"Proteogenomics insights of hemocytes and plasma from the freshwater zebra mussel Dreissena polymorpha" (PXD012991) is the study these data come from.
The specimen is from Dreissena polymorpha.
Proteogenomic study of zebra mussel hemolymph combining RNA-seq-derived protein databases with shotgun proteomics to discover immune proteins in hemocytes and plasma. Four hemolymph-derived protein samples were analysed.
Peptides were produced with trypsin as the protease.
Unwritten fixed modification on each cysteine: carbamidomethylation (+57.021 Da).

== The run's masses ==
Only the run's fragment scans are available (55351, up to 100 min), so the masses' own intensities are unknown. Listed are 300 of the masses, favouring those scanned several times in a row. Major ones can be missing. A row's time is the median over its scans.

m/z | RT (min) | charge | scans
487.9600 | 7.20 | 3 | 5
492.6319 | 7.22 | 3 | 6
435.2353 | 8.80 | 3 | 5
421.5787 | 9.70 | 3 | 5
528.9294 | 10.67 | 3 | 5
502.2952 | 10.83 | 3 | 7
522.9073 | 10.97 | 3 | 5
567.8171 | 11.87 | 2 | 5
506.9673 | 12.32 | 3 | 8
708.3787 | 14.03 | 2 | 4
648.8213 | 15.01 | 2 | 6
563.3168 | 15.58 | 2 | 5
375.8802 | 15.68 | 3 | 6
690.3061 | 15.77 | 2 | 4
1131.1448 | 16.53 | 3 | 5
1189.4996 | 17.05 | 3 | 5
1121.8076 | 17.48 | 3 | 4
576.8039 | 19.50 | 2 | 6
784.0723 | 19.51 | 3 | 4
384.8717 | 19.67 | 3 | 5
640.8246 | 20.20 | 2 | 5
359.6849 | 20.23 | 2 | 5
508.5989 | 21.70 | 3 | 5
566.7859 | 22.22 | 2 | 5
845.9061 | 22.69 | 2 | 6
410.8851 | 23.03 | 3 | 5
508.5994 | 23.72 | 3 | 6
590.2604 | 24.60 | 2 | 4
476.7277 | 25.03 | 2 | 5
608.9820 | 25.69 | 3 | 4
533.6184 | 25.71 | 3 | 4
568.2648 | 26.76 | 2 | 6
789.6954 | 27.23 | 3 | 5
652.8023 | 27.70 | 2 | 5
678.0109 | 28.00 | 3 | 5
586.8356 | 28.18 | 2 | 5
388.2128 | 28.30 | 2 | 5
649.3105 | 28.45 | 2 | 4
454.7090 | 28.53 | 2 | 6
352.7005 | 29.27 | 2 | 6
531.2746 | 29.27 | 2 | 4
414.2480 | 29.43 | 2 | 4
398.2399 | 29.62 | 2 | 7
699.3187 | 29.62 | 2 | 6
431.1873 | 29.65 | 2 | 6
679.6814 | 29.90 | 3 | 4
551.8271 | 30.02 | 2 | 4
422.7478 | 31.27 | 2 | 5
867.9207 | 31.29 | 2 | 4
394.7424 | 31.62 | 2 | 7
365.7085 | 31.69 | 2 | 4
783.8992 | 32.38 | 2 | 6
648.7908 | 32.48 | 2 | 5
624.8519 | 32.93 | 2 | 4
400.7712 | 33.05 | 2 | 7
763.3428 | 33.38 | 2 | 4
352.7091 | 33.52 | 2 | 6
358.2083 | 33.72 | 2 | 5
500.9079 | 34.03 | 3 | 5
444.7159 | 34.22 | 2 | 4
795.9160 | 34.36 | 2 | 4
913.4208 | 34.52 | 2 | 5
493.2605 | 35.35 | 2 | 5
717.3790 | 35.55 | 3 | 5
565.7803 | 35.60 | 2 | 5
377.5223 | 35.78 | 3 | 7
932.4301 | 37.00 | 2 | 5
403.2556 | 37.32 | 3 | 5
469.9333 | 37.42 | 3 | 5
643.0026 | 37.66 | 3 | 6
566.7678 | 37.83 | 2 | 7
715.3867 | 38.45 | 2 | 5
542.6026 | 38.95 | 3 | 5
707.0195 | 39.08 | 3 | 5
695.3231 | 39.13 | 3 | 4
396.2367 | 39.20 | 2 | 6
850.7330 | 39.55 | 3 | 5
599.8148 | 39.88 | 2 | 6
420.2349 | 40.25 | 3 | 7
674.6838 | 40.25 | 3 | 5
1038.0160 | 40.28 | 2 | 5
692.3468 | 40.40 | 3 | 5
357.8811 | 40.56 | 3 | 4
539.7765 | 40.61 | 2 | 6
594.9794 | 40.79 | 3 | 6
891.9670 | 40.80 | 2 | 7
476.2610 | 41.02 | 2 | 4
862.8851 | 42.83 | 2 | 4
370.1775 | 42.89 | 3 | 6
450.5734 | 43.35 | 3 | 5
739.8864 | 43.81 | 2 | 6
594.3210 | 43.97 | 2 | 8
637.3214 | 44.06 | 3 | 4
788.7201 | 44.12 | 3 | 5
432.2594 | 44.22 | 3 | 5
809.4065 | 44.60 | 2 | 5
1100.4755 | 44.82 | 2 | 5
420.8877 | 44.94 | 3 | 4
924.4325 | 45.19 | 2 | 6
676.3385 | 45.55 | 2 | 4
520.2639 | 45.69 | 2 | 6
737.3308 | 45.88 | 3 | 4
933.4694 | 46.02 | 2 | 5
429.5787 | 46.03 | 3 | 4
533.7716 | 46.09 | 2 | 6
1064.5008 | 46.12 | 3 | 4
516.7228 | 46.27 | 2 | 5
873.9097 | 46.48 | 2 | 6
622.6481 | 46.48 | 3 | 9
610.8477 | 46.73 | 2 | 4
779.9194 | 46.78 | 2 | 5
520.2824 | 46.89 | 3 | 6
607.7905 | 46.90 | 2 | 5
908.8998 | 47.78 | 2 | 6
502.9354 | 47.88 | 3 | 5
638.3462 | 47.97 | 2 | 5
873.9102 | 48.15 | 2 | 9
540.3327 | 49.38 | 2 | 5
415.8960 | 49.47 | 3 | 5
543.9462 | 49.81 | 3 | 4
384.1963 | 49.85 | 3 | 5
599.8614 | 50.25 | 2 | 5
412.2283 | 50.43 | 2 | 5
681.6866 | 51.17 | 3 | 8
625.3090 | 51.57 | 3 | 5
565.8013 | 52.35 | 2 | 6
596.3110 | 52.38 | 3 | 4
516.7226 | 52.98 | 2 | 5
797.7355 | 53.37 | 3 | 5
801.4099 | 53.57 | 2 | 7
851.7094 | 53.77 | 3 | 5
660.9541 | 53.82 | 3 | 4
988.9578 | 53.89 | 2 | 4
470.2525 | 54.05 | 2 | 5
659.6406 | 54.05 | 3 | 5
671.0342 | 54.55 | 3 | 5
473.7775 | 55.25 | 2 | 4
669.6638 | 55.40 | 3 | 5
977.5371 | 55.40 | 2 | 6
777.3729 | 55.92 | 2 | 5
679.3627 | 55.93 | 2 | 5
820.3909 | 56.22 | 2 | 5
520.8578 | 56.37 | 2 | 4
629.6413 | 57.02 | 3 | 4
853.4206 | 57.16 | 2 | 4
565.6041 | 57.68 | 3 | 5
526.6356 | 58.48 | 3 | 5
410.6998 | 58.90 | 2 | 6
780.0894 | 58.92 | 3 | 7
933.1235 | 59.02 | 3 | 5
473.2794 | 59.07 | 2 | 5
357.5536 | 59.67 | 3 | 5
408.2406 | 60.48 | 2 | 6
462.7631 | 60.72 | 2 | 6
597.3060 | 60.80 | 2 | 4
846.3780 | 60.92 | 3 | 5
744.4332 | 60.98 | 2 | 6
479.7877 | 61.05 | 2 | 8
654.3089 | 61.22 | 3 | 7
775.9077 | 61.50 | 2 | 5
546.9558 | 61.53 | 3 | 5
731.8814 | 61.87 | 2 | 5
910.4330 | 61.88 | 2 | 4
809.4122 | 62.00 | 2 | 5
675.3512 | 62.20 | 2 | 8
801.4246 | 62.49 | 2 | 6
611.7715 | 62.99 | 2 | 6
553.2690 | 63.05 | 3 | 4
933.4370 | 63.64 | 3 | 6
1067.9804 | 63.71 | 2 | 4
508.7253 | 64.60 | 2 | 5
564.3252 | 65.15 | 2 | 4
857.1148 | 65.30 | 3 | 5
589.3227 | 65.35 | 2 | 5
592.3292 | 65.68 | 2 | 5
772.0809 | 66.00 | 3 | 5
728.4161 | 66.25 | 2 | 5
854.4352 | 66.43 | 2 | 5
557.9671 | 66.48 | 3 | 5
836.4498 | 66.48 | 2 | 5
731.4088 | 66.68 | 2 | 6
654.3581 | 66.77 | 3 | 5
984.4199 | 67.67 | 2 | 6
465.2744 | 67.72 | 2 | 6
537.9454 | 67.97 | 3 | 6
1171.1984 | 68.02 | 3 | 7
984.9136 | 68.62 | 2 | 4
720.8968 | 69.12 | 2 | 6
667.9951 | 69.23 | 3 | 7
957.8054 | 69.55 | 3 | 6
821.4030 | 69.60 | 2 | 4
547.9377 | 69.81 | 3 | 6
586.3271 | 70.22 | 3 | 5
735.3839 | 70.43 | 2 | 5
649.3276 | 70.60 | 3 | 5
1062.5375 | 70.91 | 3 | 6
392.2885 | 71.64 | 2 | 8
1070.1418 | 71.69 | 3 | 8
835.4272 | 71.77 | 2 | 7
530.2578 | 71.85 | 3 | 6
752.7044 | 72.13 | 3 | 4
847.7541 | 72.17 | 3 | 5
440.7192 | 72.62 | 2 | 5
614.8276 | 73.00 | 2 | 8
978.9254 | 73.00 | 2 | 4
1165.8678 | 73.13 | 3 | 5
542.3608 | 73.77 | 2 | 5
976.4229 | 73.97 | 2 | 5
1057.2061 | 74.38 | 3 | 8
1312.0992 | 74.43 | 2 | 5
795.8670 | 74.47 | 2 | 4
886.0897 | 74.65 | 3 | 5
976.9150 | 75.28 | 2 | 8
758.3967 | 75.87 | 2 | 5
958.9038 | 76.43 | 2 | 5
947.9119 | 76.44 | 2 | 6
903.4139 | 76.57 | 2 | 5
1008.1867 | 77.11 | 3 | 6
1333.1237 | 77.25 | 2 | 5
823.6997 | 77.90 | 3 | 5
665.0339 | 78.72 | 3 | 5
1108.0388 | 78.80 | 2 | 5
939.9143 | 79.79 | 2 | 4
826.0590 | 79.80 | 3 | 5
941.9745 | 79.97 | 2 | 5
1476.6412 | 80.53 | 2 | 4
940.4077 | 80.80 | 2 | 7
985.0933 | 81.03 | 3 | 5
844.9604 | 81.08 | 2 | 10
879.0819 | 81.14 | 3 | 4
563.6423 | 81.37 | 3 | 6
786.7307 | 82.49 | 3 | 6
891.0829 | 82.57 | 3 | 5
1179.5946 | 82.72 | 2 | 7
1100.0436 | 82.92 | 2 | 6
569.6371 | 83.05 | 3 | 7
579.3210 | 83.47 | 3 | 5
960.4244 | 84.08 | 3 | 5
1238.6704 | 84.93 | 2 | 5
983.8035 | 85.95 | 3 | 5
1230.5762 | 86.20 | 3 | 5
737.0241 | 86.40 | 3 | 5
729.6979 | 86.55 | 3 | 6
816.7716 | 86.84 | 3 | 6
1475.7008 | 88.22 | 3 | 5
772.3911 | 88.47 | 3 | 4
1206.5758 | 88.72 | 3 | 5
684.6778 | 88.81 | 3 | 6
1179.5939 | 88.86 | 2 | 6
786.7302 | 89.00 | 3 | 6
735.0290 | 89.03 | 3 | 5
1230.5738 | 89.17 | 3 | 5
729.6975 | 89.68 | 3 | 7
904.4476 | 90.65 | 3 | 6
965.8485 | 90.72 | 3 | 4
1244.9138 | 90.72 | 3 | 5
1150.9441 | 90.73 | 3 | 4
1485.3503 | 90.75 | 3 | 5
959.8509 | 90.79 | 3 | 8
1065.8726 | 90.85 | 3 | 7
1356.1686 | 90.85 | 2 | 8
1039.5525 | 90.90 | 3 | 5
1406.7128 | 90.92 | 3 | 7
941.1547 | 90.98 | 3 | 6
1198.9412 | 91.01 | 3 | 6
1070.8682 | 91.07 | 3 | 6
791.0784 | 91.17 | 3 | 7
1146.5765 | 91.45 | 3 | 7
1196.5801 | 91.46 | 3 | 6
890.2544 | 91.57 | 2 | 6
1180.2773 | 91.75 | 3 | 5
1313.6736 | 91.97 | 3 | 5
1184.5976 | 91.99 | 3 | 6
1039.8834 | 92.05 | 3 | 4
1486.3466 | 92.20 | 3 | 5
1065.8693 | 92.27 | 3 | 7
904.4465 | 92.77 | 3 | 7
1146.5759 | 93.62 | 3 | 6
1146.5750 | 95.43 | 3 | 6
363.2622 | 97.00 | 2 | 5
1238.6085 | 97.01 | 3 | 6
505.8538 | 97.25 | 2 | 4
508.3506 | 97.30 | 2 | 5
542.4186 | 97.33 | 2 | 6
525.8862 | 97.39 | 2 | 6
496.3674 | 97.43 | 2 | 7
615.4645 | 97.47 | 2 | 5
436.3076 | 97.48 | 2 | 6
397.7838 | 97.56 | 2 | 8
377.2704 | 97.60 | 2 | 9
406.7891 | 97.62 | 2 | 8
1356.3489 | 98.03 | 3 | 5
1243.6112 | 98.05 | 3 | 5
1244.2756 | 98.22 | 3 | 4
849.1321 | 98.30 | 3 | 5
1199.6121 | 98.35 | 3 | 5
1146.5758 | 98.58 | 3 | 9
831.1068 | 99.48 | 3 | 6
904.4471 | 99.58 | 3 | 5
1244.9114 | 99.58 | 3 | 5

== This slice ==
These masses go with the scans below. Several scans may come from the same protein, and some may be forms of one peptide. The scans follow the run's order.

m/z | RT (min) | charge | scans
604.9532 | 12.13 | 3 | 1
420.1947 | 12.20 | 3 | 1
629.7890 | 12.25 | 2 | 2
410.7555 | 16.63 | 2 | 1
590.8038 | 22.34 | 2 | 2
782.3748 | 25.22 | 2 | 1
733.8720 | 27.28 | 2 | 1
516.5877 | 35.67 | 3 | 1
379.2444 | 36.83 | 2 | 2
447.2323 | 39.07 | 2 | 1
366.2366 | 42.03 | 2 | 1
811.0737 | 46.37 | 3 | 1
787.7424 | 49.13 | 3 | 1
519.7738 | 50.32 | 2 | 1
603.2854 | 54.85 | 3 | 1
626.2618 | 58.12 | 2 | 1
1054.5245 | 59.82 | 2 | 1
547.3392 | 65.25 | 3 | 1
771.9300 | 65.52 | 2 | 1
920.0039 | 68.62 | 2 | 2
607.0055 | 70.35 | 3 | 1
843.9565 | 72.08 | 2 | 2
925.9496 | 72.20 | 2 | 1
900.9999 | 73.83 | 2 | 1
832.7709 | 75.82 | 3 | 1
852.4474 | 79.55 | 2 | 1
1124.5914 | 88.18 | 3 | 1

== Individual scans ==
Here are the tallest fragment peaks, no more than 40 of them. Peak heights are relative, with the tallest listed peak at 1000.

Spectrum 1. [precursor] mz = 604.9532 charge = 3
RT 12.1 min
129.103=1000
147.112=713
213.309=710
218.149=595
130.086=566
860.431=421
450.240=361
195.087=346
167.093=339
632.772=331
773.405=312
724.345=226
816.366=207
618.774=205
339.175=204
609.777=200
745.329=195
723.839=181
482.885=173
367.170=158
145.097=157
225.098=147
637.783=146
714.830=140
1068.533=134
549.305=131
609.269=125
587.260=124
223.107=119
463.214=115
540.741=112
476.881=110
Peaks accounted for: 147.112 y1+; 218.149 y2+; 450.240 y4+; 549.305 y5+; 773.405 y7+; 860.431 y8+; 1068.533 y10+; 723.839 y13++; 367.170 b4+; 745.329 b7+; 816.366 b8+; 632.772 b12++; 129.103 y1-H2O+; 130.086 y1-NH3+; 714.830 y13-H2O++; 145.097 a2+; 339.175 a4+; 167.093 GH-CO internal; 195.087 GH internal; 225.098 HS internal; 724.345 y13++ isotope
Plausible peptides:
  ATGHSYQAHSSHVTMAK, 0.99
Source protein: Echinoderm microtubule-associated protein-like 2 (DPMN_101980, A0A9D4LKE9)

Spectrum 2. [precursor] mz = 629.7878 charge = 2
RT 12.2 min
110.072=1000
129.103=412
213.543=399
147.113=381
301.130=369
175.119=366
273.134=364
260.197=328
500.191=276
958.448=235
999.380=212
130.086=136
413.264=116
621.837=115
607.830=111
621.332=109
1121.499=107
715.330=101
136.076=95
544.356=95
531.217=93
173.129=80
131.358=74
Peaks accounted for: 147.113 y1+; 260.197 y2+; 958.448 y8+; 1121.499 y9+; 301.130 b2+; 531.217 b4+; 999.380 b8+; 500.191 b8++; 129.103 y1-H2O+; 130.086 y1-NH3+; 273.134 a2+; 110.072 immonium H; 136.076 immonium Y
Plausible peptides:
  HYTEHTDDIK, 0.99
Source protein: Echinoderm microtubule-associated protein-like 2 (DPMN_101980, A0A9D4LKE9)

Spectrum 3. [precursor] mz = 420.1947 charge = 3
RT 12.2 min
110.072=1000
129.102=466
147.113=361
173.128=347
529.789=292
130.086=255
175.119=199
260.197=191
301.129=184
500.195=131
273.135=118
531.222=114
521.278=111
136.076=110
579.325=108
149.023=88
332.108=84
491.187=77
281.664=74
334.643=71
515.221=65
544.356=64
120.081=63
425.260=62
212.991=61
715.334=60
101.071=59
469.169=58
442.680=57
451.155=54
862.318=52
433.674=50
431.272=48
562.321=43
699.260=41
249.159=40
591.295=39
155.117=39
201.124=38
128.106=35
The same neutral mass as scan 2, in a different charge state and at about the same time. The peaks in common include that scan's b2+, b4+, b8++, y1+ and y2+.
Peaks accounted for: 147.113 y1+; 260.197 y2+; 591.295 y5+; 301.129 b2+; 531.222 b4+; 334.643 b5++; 442.680 b7++; 500.195 b8++; 129.102 y1-H2O+; 130.086 y1-NH3+; 433.674 b7-H2O++; 491.187 b8-H2O++; 273.135 a2+; 332.108 TDD internal; 469.169 HTDD internal; 110.072 immonium H; 136.076 immonium Y
Plausible peptides:
  HYTEHTDDIK, 0.99
Source protein: Echinoderm microtubule-associated protein-like 2 (DPMN_101980, A0A9D4LKE9)

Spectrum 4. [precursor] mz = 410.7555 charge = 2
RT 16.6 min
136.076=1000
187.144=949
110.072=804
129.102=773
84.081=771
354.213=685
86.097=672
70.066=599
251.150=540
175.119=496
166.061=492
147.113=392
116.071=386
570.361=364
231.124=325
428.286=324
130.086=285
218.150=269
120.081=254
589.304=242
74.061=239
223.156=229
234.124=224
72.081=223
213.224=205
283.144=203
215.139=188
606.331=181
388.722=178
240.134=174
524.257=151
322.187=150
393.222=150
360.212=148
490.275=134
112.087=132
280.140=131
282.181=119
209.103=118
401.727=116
Peaks accounted for: 147.113 y1+; 218.150 y2+; 428.286 y4+; 570.361 y6+; 354.213 y7++; 251.150 b2+; 322.187 b3+; 393.222 b4+; 490.275 b5+; 129.102 y1-H2O+; 130.086 y1-NH3+; 223.156 a2+; 240.134 AAP internal; 280.140 HAA internal; 282.181 API internal; 70.066 immonium P; 84.081 immonium K-NH3; 86.097 immonium L/I; 110.072 immonium H
Plausible peptides:
  IHAAPIAK, 0.99
Source protein: Uncharacterized protein (DPMN_095810, A0A9D4R3Y2)

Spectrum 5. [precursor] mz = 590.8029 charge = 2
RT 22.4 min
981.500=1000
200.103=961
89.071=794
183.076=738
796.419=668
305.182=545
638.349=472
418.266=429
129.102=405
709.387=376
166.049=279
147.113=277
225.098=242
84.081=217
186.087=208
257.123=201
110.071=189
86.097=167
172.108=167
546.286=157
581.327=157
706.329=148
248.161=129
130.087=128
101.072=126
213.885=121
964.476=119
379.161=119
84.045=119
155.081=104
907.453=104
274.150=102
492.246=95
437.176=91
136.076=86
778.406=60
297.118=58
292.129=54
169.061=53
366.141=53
Peaks accounted for: 147.113 y1+; 248.161 y2+; 305.182 y3+; 418.266 y4+; 581.327 y5+; 638.349 y6+; 709.387 y7+; 796.419 y8+; 981.500 y10+; 200.103 b2+; 257.123 b3+; 129.102 y1-H2O+; 130.087 y1-NH3+; 778.406 y8-H2O+; 907.453 y9-NH3+; 964.476 y10-NH3+; 183.076 b2-NH3+; 172.108 a2+; 186.087 QG internal; 292.129 AGY internal; 379.161 SAGY internal; 84.045 immonium Q-NH3; 84.081 immonium K-NH3; 86.097 immonium L/I; 101.072 immonium Q; 136.076 immonium Y
Plausible peptides:
  AQGQSAGYIGTK, 0.99
Source protein: Uncharacterized protein (DPMN_117771, A0A9D4JPL9)

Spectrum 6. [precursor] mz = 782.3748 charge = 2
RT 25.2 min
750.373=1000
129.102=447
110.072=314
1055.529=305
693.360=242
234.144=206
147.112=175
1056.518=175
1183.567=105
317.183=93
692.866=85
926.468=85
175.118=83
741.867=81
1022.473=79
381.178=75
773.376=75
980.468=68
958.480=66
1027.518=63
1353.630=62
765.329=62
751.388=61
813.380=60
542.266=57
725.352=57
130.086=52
Peaks accounted for: 147.112 y1+; 234.144 y2+; 381.178 y3+; 1022.473 y9+; 542.266 b5+; 813.380 b8+; 926.468 b9+; 1183.567 b11+; 129.102 y1-H2O+; 130.086 y1-NH3+; 317.183 y3-CH4SO+; 958.480 y9-CH4SO+; 1353.630 b13-CH4SO+; 750.373 parent-CH4SO++; 773.376 parent-H2O++
Plausible peptides:
  DNGVRPSSLEQM[+15.9949]SK, 0.99
Source protein: Trifunctional enzyme subunit beta, mitochondrial (DPMN_081058, A0A9D3Y8A4)

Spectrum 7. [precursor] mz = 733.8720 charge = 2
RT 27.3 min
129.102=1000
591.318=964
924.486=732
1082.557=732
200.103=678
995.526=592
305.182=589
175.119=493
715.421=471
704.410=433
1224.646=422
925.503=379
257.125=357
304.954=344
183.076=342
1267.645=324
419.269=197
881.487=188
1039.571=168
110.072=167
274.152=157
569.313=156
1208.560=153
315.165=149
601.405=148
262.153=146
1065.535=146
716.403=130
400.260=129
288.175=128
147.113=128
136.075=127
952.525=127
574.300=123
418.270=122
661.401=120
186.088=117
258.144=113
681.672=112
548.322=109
Compared with scan 5, the neutral mass is about 286.14 Da heavier. The peaks in common include that scan's b2+ and b3+. Moved by the same mass: scan 5's y3+ to 591.318 (y5+ here), y4+ to 704.410 (y6+ here), y6+ to 924.486 (y8+ here), y7+ to 995.526 (y9+ here), y8+ to 1082.557 (y10+ here).
Peaks accounted for: 175.119 y1+; 262.153 y2+; 591.318 y5+; 704.410 y6+; 924.486 y8+; 995.526 y9+; 1082.557 y10+; 1267.645 y12+; 200.103 b2+; 257.125 b3+; 574.300 y5-NH3+; 1065.535 y10-NH3+; 183.076 b2-NH3+; 186.088 QG internal; 136.075 immonium Y
Plausible peptides:
  AQGQSAGYIGTK[+43.0058]SR, 0.90
Source protein: Uncharacterized protein (DPMN_117771, A0A9D4JPL9)

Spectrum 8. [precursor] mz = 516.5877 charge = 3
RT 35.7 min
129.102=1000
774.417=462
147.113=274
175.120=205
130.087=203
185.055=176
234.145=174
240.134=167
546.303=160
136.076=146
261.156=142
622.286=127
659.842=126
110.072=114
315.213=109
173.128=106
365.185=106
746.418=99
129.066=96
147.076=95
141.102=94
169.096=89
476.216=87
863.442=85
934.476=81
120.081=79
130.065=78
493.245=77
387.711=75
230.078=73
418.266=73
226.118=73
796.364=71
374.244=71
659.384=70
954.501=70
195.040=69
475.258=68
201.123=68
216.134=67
Against scan 6, this peptide measures about 15.99 Da lighter. The peaks in common include that scan's y1+ and y2+. Shifted by that mass: that scan's y3+ to 365.185.
Peaks accounted for: 147.113 y1+; 234.145 y2+; 365.185 y3+; 493.245 y4+; 622.286 y5+; 659.842 y12++; 230.078 b2+; 129.102 y1-H2O+; 130.087 y1-NH3+; 216.134 y2-H2O+; 476.216 y4-NH3+; 796.364 b8-NH3+
Plausible peptides:
  DNGVRPSSLEQMSK, 0.90
Source protein: Trifunctional enzyme subunit beta, mitochondrial (DPMN_081058, A0A9D3Y8A4)

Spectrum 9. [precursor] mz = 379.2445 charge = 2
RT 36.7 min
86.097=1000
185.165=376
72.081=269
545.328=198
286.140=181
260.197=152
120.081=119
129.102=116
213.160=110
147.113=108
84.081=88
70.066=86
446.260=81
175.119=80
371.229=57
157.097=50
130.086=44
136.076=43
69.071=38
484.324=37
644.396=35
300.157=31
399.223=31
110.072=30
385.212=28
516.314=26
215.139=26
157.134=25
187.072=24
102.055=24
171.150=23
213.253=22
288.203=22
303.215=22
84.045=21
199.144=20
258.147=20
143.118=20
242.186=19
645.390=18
Peaks accounted for: 147.113 y1+; 260.197 y2+; 446.260 y4+; 545.328 y5+; 644.396 y6+; 213.160 b2+; 129.102 y1-H2O+; 130.086 y1-NH3+; 242.186 y2-H2O+; 371.229 y3-H2O+; 185.165 a2+; 157.097 VG internal; 171.150 VV-CO internal; 187.072 GE internal; 199.144 VV internal; 286.140 VGE internal; 300.157 GEI internal; 399.223 VGEI internal; 72.081 immonium V; 84.045 immonium E-H2O; 84.081 immonium K-NH3; 86.097 immonium L/I; 102.055 immonium E
Plausible peptides:
  IVVGEIK, 0.90
Source protein: Uncharacterized protein (DPMN_117771, A0A9D4JPL9)

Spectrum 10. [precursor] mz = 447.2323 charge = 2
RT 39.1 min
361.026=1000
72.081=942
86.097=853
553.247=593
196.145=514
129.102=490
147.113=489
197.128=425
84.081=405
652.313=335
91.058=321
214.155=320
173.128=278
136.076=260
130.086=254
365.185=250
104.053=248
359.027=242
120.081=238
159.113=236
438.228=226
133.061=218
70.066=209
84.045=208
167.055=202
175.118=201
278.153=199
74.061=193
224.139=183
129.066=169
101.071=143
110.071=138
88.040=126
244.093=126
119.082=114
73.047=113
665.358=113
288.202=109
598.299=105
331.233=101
Peaks accounted for: 147.113 y1+; 278.153 y2+; 365.185 y3+; 553.247 y5+; 652.313 y6+; 129.102 y1-H2O+; 130.086 y1-NH3+; 224.139 b2-H2O+; 598.299 b6-H2O+; 101.071 a1+; 214.155 a2+; 438.228 parent-H2O++; 72.081 immonium V; 84.045 immonium Q-NH3; 84.081 immonium K-NH3; 86.097 immonium L/I; 104.053 immonium M
Plausible peptides:
  QIVGMSMK, 0.99
Source protein: Uncharacterized protein (DPMN_117771, A0A9D4JPL9)

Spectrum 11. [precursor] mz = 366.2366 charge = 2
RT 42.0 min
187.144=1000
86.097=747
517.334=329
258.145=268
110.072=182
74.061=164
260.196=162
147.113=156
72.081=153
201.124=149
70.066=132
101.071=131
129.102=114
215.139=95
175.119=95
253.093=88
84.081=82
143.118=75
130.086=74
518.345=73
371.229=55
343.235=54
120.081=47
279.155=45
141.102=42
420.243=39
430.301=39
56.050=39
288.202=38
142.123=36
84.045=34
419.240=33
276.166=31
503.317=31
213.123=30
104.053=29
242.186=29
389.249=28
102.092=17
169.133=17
Peaks accounted for: 147.113 y1+; 260.196 y2+; 430.301 y4+; 517.334 y5+; 215.139 b2+; 129.102 y1-H2O+; 130.086 y1-NH3+; 242.186 y2-H2O+; 74.061 a1+; 187.144 a2+; 201.124 LS internal; 258.145 LSG internal; 371.229 LSGL internal; 84.081 immonium K-NH3; 86.097 immonium L/I
Plausible peptides:
  TLSGLIK, 0.30
  TLSGLLK, 0.30
Source protein: Trifunctional enzyme subunit beta, mitochondrial (DPMN_081058, A0A9D3Y8A4), if the peptide is right

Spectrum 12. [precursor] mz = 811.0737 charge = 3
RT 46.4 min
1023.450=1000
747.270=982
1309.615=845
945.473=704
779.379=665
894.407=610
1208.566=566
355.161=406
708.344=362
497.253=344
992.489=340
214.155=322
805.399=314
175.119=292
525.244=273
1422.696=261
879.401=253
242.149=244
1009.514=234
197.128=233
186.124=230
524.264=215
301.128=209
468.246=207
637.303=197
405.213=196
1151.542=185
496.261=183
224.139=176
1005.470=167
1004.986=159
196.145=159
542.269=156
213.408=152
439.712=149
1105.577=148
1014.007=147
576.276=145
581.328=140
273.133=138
Peaks accounted for: 175.119 y1+; 637.303 y5+; 708.344 y6+; 779.379 y7+; 894.407 y8+; 1023.450 y9+; 1151.542 y10+; 576.276 y10++; 1208.566 y11+; 1309.615 y12+; 1422.696 y13+; 945.473 y17++; 1014.007 y18++; 242.149 b2+; 405.213 b3+; 542.269 b4+; 1009.514 b8+; 1004.986 y18-H2O++; 224.139 b2-H2O+; 524.264 b4-H2O+; 525.244 b4-NH3+; 879.401 b7-NH3+; 439.712 b7-H2O++; 992.489 b8-NH3+; 1105.577 b9-NH3+; 214.155 a2+; 805.399 parent-NH3+++; 186.124 GK internal; 273.133 YH-CO internal; 301.128 YH internal; 355.161 PEQ internal; 468.246 PEQL internal; 581.328 PEQLI internal
Plausible peptides:
  QLYHPEQLITGKEDAANNYAR, 0.99
Source protein: Tubulin alpha chain (DPMN_057971, A0A9D4HCW2)

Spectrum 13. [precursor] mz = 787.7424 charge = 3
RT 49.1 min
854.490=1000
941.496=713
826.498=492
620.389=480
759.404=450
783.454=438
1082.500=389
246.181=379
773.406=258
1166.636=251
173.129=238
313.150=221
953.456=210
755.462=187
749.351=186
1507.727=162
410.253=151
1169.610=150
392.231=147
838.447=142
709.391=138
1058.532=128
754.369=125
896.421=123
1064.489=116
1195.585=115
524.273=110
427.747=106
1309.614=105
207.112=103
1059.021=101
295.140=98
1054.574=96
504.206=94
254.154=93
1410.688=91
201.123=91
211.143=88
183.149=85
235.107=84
Peaks accounted for: 246.181 y2+; 524.273 y4+; 709.391 y6+; 953.456 y8+; 1082.500 y9+; 1195.585 y10+; 1309.614 y11+; 1410.688 y12+; 1507.727 y13+; 754.369 y13++; 410.253 b4+; 254.154 b5++; 620.389 b6+; 783.454 b7+; 392.231 b7++; 854.490 b8+; 427.747 b8++; 1166.636 b11+; 1058.532 b19++; 1064.489 y9-H2O+; 755.462 a7+; 826.498 a8+; 183.149 PL-CO internal; 207.112 YA-CO internal; 211.143 PL internal; 235.107 YA internal; 295.140 PTN-H2O internal; 313.150 PTN internal
Plausible peptides:
  GRPVPLYAPTNIEDEGKYDVK, 0.99
Source protein: Echinoderm microtubule-associated protein-like 2 (DPMN_101980, A0A9D4LKE9)

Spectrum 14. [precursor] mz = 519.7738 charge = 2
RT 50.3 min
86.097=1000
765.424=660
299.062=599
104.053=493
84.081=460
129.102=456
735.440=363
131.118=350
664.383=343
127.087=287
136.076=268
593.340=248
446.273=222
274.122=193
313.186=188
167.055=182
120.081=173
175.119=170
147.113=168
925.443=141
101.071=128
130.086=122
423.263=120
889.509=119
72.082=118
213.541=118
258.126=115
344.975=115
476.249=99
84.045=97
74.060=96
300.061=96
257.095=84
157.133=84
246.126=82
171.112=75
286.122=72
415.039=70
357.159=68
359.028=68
Peaks accounted for: 175.119 y1+; 446.273 y4+; 593.340 y5+; 664.383 y6+; 765.424 y7+; 274.122 b2+; 357.159 b3-H2O+; 246.126 a2+; 74.060 immonium T; 86.097 immonium L/I; 120.081 immonium F
Plausible peptides:
  LCTAFGITR, 0.99
Source protein: Trifunctional enzyme subunit beta, mitochondrial (DPMN_081058, A0A9D3Y8A4)

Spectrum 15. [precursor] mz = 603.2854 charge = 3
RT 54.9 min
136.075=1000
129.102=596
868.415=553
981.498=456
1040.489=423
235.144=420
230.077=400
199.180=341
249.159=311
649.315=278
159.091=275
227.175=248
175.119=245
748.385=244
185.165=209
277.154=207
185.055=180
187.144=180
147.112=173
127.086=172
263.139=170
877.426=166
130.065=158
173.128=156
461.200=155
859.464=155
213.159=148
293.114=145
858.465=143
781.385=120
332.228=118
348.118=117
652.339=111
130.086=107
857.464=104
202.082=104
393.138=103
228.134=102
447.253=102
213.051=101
Peaks accounted for: 147.112 y1+; 332.228 y3+; 447.253 y4+; 649.315 y6+; 748.385 y7+; 877.426 y8+; 1040.489 y9+; 230.077 b2+; 393.138 b3+; 129.102 y1-H2O+; 130.086 y1-NH3+; 781.385 y13-NH3++; 213.051 b2-NH3+; 202.082 a2+; 136.075 immonium Y
Plausible peptides:
  DNYIYVYEVSDDGKK, 0.99
Source protein: Echinoderm microtubule-associated protein-like 2 (DPMN_101980, A0A9D4LKE9)

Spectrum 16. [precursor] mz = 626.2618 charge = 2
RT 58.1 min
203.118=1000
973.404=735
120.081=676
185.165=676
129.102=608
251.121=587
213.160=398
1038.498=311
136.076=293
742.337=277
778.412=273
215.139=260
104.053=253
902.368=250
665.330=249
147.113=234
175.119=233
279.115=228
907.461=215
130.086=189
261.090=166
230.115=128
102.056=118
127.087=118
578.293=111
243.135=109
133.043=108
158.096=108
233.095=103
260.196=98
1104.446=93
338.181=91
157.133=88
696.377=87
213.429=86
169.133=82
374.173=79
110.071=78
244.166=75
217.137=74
Peaks accounted for: 175.119 y1+; 338.181 y2+; 742.337 y5+; 902.368 y6+; 973.404 y7+; 1104.446 y8+; 279.115 b2+; 251.121 a2+; 104.053 immonium M; 120.081 immonium F; 133.043 immonium C(cam); 136.076 immonium Y
Plausible peptides:
  FMACCMLYR, 0.99
Source protein: Tubulin alpha chain (DPMN_057971, A0A9D4HCW2)
Further peaks fit a co-eluting peptide: VLMELSGCTLK [z=2] - 147.113 y1+; 213.160 b2+; 260.196 y2+; 578.293 y5+; 665.330 y6+; 778.412 y7+; 907.461 y8+; 1038.498 y9+

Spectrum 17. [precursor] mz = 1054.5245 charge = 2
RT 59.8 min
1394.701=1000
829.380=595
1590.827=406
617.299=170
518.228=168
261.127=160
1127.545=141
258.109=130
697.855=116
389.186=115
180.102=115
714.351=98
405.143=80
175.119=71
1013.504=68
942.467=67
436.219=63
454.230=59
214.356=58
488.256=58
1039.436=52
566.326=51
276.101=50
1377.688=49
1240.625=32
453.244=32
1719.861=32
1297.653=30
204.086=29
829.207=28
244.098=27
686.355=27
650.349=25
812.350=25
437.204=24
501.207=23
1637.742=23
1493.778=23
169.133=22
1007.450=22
Peaks accounted for: 175.119 y1+; 488.256 y4+; 617.299 y5+; 829.380 y7+; 942.467 y8+; 1013.504 y9+; 1127.545 y10+; 1240.625 y11+; 1297.653 y12+; 1394.701 y13+; 697.855 y13++; 1493.778 y14+; 1590.827 y15+; 1719.861 y16+; 261.127 b2+; 389.186 b3+; 518.228 b4+; 714.351 b6+; 812.350 y7-NH3+; 1377.688 y13-NH3+; 454.230 b4-CH4SO+; 501.207 b4-NH3+; 650.349 b6-CH4SO+; 686.355 a6+; 258.109 QE internal; 276.101 M[+15.9949]Q internal; 405.143 M[+15.9949]QE internal; 453.244 PGINA internal; 566.326 PGINAI internal
Plausible peptides:
  LM[+15.9949]QEPVPGINAIPDEQNAR, 0.99
Source protein: UBC core domain-containing protein (DPMN_121112, A0A9D4JQT1)

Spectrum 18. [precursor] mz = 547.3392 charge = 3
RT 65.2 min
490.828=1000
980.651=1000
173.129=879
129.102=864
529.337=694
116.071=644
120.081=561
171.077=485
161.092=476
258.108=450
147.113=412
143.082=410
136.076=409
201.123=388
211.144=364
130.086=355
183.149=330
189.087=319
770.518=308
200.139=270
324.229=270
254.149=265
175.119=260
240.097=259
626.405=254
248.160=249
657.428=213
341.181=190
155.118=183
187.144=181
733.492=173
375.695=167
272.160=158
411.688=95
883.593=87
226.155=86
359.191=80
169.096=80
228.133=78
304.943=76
Peaks accounted for: 147.113 y1+; 248.160 y2+; 529.337 y5+; 657.428 y6+; 770.518 y7+; 883.593 y8+; 980.651 y9+; 490.828 y9++; 626.405 y12++; 189.087 b2+; 129.102 y1-H2O+; 130.086 y1-NH3+; 116.071 y2-NH3++; 171.077 b2-H2O+; 258.108 b3-H2O+; 161.092 a2+; 169.096 PA internal; 173.129 SI-CO internal; 183.149 LP-CO internal; 201.123 SI internal; 211.144 LP internal; 226.155 KP internal; 254.149 IGT-H2O internal; 272.160 IGT internal; 324.229 LPL internal; 359.191 TSIG internal
Plausible peptides:
  STSIGTLPLLKPALTK, 0.99
Source protein: Echinoderm microtubule-associated protein-like 2 (DPMN_101980, A0A9D4LKE9)

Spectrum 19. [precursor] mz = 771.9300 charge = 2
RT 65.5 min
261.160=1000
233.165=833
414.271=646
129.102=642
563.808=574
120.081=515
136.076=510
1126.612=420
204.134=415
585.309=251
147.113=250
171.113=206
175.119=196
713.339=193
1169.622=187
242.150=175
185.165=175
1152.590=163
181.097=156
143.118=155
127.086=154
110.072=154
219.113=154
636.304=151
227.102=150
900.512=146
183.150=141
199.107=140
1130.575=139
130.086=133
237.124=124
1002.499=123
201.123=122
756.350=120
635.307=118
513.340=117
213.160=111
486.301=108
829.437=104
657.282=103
Peaks accounted for: nothing assigned
Plausible peptides: none found

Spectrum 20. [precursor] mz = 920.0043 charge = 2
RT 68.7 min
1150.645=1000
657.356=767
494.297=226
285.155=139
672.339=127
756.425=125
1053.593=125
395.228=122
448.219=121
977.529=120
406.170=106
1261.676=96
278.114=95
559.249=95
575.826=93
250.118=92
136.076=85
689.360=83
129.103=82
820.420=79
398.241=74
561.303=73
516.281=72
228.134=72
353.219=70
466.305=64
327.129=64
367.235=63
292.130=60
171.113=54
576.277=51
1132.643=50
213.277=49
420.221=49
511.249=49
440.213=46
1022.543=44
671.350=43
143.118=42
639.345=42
Peaks accounted for: 657.356 y7+; 756.425 y8+; 1053.593 y11+; 1150.645 y12+; 575.826 y12++; 171.113 b2+; 398.241 b4+; 561.303 b5+; 689.360 b6+; 129.103 y1-H2O+; 639.345 y7-H2O+; 1132.643 y12-H2O+; 671.350 b6-H2O+; 672.339 b6-NH3+; 143.118 a2+; 228.134 IN internal; 250.118 NY-CO internal; 278.114 NY internal; 285.155 GIN internal; 292.130 YQ internal; 327.129 PGGD internal; 353.219 VVPG internal; 395.228 PPTV internal; 406.170 NYQ internal; 440.213 PGGDL internal; 448.219 GINY internal; 494.297 PPTVV internal; 511.249 PGGDLA internal; 136.076 immonium Y
Plausible peptides:
  IGINYQPPTVVPGGDLAK, 0.90
Source protein: Tubulin alpha chain (DPMN_057971, A0A9D4HCW2)

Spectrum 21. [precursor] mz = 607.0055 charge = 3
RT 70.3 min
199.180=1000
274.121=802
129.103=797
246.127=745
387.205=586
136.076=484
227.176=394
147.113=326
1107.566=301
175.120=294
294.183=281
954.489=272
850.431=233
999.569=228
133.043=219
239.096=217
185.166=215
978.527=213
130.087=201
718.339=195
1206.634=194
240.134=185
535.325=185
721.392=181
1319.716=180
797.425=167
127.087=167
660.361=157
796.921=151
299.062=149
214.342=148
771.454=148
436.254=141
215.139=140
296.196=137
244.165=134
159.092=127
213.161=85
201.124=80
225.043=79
Peaks accounted for: 147.113 y1+; 294.183 y2+; 436.254 y4+; 535.325 y5+; 721.392 y7+; 850.431 y8+; 978.527 y9+; 1107.566 y10+; 1206.634 y11+; 1319.716 y12+; 660.361 y12++; 796.921 y14++; 227.176 b2+; 387.205 b3+; 129.103 y1-H2O+; 130.087 y1-NH3+; 199.180 a2+; 185.166 IV-CO internal; 213.161 IV internal; 246.127 LC-CO internal; 274.121 LC internal; 133.043 immonium C(cam); 797.425 y14++ isotope
Plausible peptides:
  LLCIIVEKEADVAAFK, 0.99
Source protein: Acetyltransferase component of pyruvate dehydrogenase complex (DPMN_022734, A0A9D4SB08)

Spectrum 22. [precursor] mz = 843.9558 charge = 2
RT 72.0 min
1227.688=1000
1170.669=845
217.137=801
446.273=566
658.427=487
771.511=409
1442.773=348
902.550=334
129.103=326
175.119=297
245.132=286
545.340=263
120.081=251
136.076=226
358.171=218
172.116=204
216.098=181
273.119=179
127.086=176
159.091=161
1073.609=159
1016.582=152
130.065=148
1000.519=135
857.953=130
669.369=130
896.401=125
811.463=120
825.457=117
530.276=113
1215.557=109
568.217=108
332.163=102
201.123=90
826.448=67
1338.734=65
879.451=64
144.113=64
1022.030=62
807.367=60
Peaks accounted for: 175.119 y1+; 446.273 y4+; 545.340 y5+; 658.427 y6+; 771.511 y7+; 902.550 y8+; 1016.582 y9+; 1073.609 y10+; 1170.669 y11+; 1227.688 y12+; 1442.773 y14+; 245.132 b2+; 332.163 b3+; 1338.734 y13-NH3+; 669.369 y13-H2O++; 217.137 a2+; 201.123 IS internal; 216.098 SQ internal; 273.119 SQG internal
Plausible peptides:
  MISQGPGNMILVGTIR, 0.99
Source protein: Echinoderm microtubule-associated protein-like 2 (DPMN_101980, A0A9D4LKE9)

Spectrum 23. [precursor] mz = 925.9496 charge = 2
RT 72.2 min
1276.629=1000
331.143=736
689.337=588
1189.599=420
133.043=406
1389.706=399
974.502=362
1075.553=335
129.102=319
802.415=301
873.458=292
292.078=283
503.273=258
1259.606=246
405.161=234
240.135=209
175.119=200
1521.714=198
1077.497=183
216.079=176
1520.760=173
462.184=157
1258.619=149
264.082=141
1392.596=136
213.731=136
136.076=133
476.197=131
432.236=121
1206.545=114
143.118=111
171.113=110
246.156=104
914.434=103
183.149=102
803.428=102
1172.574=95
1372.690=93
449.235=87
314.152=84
Peaks accounted for: 175.119 y1+; 246.156 y2+; 432.236 y3+; 503.273 y4+; 689.337 y6+; 802.415 y7+; 873.458 y8+; 974.502 y9+; 1075.553 y10+; 1189.599 y11+; 1276.629 y12+; 1389.706 y13+; 1520.760 y14+; 171.113 b2+; 331.143 b3+; 462.184 b4+; 1172.574 y11-NH3+; 1258.619 y12-H2O+; 1259.606 y12-NH3+; 1372.690 y13-NH3+; 143.118 a2+; 264.082 CM-CO internal; 292.078 CM internal; 405.161 CML internal; 133.043 immonium C(cam)
Plausible peptides:
  AVCMLSNTTAIGEAWAR, 0.99
Source protein: Tubulin alpha chain (DPMN_057971, A0A9D4HCW2)

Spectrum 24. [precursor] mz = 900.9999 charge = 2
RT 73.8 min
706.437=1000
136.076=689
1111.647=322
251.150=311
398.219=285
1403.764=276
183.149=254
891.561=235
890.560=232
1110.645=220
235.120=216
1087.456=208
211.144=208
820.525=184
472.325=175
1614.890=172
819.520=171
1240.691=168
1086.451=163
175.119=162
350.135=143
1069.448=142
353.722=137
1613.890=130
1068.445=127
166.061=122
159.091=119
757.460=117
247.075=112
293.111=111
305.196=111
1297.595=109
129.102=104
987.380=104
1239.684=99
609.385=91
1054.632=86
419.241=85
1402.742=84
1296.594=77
Peaks accounted for: 757.460 y7+; 1403.764 y13+; 251.150 b2+; 398.219 b3+; 129.102 y1-H2O+; 136.076 immonium Y
Plausible peptides:
  IHFPLTTYAPLISAEK, 0.60
Source protein: Tubulin alpha chain (DPMN_057971, A0A9D4HCW2), if the peptide is right

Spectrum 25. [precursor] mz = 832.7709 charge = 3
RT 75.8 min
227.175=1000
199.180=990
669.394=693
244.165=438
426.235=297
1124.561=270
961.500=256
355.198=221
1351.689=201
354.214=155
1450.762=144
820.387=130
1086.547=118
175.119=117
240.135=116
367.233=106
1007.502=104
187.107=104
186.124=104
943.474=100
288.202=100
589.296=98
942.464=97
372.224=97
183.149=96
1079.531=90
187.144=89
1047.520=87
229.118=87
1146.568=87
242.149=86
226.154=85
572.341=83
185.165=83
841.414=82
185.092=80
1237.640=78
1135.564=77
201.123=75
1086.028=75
Peaks accounted for: 244.165 y2+; 372.224 y3+; 572.341 y5+; 669.394 y6+; 961.500 y8+; 1124.561 y9+; 1237.640 y10+; 1351.689 y11+; 1450.762 y12+; 1086.028 y19++; 1135.564 y20++; 227.175 b2+; 226.154 y2-H2O+; 354.214 y3-H2O+; 355.198 y3-NH3+; 199.180 a2+; 185.092 PS internal; 186.124 GK internal; 187.107 VS internal; 201.123 SI internal; 242.149 IQ internal; 426.235 PSIQ internal
Plausible peptides:
  LLVSADDFGKVNLYEYPSIQPK, 0.99
Source protein: Echinoderm microtubule-associated protein-like 2 (DPMN_101980, A0A9D4LKE9)

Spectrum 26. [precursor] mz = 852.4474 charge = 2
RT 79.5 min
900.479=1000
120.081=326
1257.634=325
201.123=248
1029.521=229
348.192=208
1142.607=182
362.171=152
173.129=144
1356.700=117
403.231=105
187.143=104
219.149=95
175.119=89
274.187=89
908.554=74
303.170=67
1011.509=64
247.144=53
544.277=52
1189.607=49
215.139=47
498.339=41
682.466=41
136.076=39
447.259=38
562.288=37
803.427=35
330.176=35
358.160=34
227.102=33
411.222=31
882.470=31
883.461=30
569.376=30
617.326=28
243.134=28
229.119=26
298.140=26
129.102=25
Peaks accounted for: 175.119 y1+; 274.187 y2+; 403.231 y3+; 617.326 y5+; 803.427 y7+; 900.479 y8+; 1029.521 y9+; 1142.607 y10+; 1257.634 y11+; 1356.700 y12+; 201.123 b2+; 348.192 b3+; 447.259 b4+; 562.288 b5+; 882.470 y8-H2O+; 1011.509 y9-H2O+; 544.277 b5-H2O+; 883.461 b8-H2O+; 173.129 a2+; 215.139 LE-CO internal; 219.149 FV-CO internal; 227.102 EP internal; 229.119 DL internal; 243.134 LE internal; 247.144 FV internal; 358.160 DLE internal; 362.171 FVD internal; 120.081 immonium F
Plausible peptides:
  SLFVDLEPSVVDEVR, 0.99
Source protein: Tubulin alpha chain (DPMN_057971, A0A9D4HCW2)

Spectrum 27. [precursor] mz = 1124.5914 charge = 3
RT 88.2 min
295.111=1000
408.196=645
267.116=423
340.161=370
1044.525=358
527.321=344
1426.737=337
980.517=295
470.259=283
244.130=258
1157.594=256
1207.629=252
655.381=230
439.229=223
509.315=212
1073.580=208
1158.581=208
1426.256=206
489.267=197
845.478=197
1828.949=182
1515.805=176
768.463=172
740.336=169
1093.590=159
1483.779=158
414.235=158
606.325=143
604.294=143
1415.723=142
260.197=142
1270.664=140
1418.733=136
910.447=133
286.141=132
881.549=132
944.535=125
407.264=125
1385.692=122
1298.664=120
Peaks accounted for: 489.267 y5+; 604.294 y6+; 845.478 y8+; 944.535 y9+; 1073.580 y10+; 1515.805 y14+; 1828.949 y17+; 1426.256 y26++; 295.111 b2+; 408.196 b3+; 414.235 y4-H2O+; 267.116 a2+; 286.141 DGI internal; 340.161 PNQ internal; 439.229 PNQV internal; 740.336 PNQVWD internal
Plausible peptides:
  YMLLPNQVWDGIINQATQNVEVLKDGDAVK, 0.90
Source protein: Exportin-1 (DPMN_071396, A0A9D4BW74)

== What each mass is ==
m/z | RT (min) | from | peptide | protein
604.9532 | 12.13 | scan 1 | ATGHSYQAHSSHVTMAK | Echinoderm microtubule-associated protein-like 2 (A0A9D4LKE9)
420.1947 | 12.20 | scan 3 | HYTEHTDDIK | Echinoderm microtubule-associated protein-like 2 (A0A9D4LKE9)
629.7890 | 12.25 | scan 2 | HYTEHTDDIK | Echinoderm microtubule-associated protein-like 2 (A0A9D4LKE9)
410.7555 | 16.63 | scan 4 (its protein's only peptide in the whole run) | IHAAPIAK | Uncharacterized protein (A0A9D4R3Y2) (rests on one peptide)
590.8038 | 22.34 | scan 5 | AQGQSAGYIGTK | Uncharacterized protein (A0A9D4JPL9)
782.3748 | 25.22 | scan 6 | DNGVRPSSLEQM[+15.9949]SK | Trifunctional enzyme subunit beta, mitochondrial (A0A9D3Y8A4)
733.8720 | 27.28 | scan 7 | AQGQSAGYIGTK[+43.0058]SR | Uncharacterized protein (A0A9D4JPL9)
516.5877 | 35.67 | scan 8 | DNGVRPSSLEQMSK | Trifunctional enzyme subunit beta, mitochondrial (A0A9D3Y8A4)
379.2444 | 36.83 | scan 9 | IVVGEIK | Uncharacterized protein (A0A9D4JPL9)
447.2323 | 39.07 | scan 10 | QIVGMSMK | Uncharacterized protein (A0A9D4JPL9)
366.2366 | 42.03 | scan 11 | TLSGLIK (only a guess) | Trifunctional enzyme subunit beta, mitochondrial (A0A9D3Y8A4), if the peptide is right
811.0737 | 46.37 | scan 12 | QLYHPEQLITGKEDAANNYAR | Tubulin alpha chain (A0A9D4HCW2)
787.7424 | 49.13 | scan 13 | GRPVPLYAPTNIEDEGKYDVK | Echinoderm microtubule-associated protein-like 2 (A0A9D4LKE9)
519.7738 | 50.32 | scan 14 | LCTAFGITR | Trifunctional enzyme subunit beta, mitochondrial (A0A9D3Y8A4)
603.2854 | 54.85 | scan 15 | DNYIYVYEVSDDGKK | Echinoderm microtubule-associated protein-like 2 (A0A9D4LKE9)
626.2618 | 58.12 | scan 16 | FMACCMLYR | Tubulin alpha chain (A0A9D4HCW2)
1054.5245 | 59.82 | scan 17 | LM[+15.9949]QEPVPGINAIPDEQNAR | UBC core domain-containing protein (A0A9D4JQT1)
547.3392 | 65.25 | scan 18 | STSIGTLPLLKPALTK | Echinoderm microtubule-associated protein-like 2 (A0A9D4LKE9)
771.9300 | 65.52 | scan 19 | no label | -
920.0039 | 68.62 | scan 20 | IGINYQPPTVVPGGDLAK | Tubulin alpha chain (A0A9D4HCW2)
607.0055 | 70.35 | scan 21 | LLCIIVEKEADVAAFK | Acetyltransferase component of pyruvate dehydrogenase complex (A0A9D4SB08)
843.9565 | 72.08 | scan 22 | MISQGPGNMILVGTIR | Echinoderm microtubule-associated protein-like 2 (A0A9D4LKE9)
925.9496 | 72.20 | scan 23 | AVCMLSNTTAIGEAWAR | Tubulin alpha chain (A0A9D4HCW2)
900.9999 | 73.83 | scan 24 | IHFPLTTYAPLISAEK (uncertain) | Tubulin alpha chain (A0A9D4HCW2), if the peptide is right
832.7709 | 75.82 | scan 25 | LLVSADDFGKVNLYEYPSIQPK | Echinoderm microtubule-associated protein-like 2 (A0A9D4LKE9)
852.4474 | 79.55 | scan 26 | SLFVDLEPSVVDEVR | Tubulin alpha chain (A0A9D4HCW2)
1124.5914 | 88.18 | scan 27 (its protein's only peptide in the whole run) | YMLLPNQVWDGIINQATQNVEVLKDGDAVK | Exportin-1 (A0A9D4BW74) (rests on one peptide)

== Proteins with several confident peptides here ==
- Scans 1, 2, 3, 13, 15, 18, 22 and 25: 7 peptides of Echinoderm microtubule-associated protein-like 2 (DPMN_101980, A0A9D4LKE9). These scans cover residues 164-179, 199-219, 274-283, 517-532, 656-670 and 762-800 of its 825 residues.
- Scans 5, 7, 9 and 10: 4 peptides of Uncharacterized protein (DPMN_117771, A0A9D4JPL9). These scans cover residues 86-92, 106-119 and 579-586 of its 884 residues.
- Scans 6, 8 and 14: 2 peptides of Trifunctional enzyme subunit beta, mitochondrial (DPMN_081058, A0A9D3Y8A4). These scans cover residues 224-232 and 273-286 of its 403 residues. Scan 11 may belong here too.
- Scans 12, 16, 20, 23 and 26: 5 peptides of Tubulin alpha chain (DPMN_057971, A0A9D4HCW2). These scans cover residues 66-80, 86-106, 313-321, 354-371 and 375-391 of its 453 residues. Scan 24 may belong here too.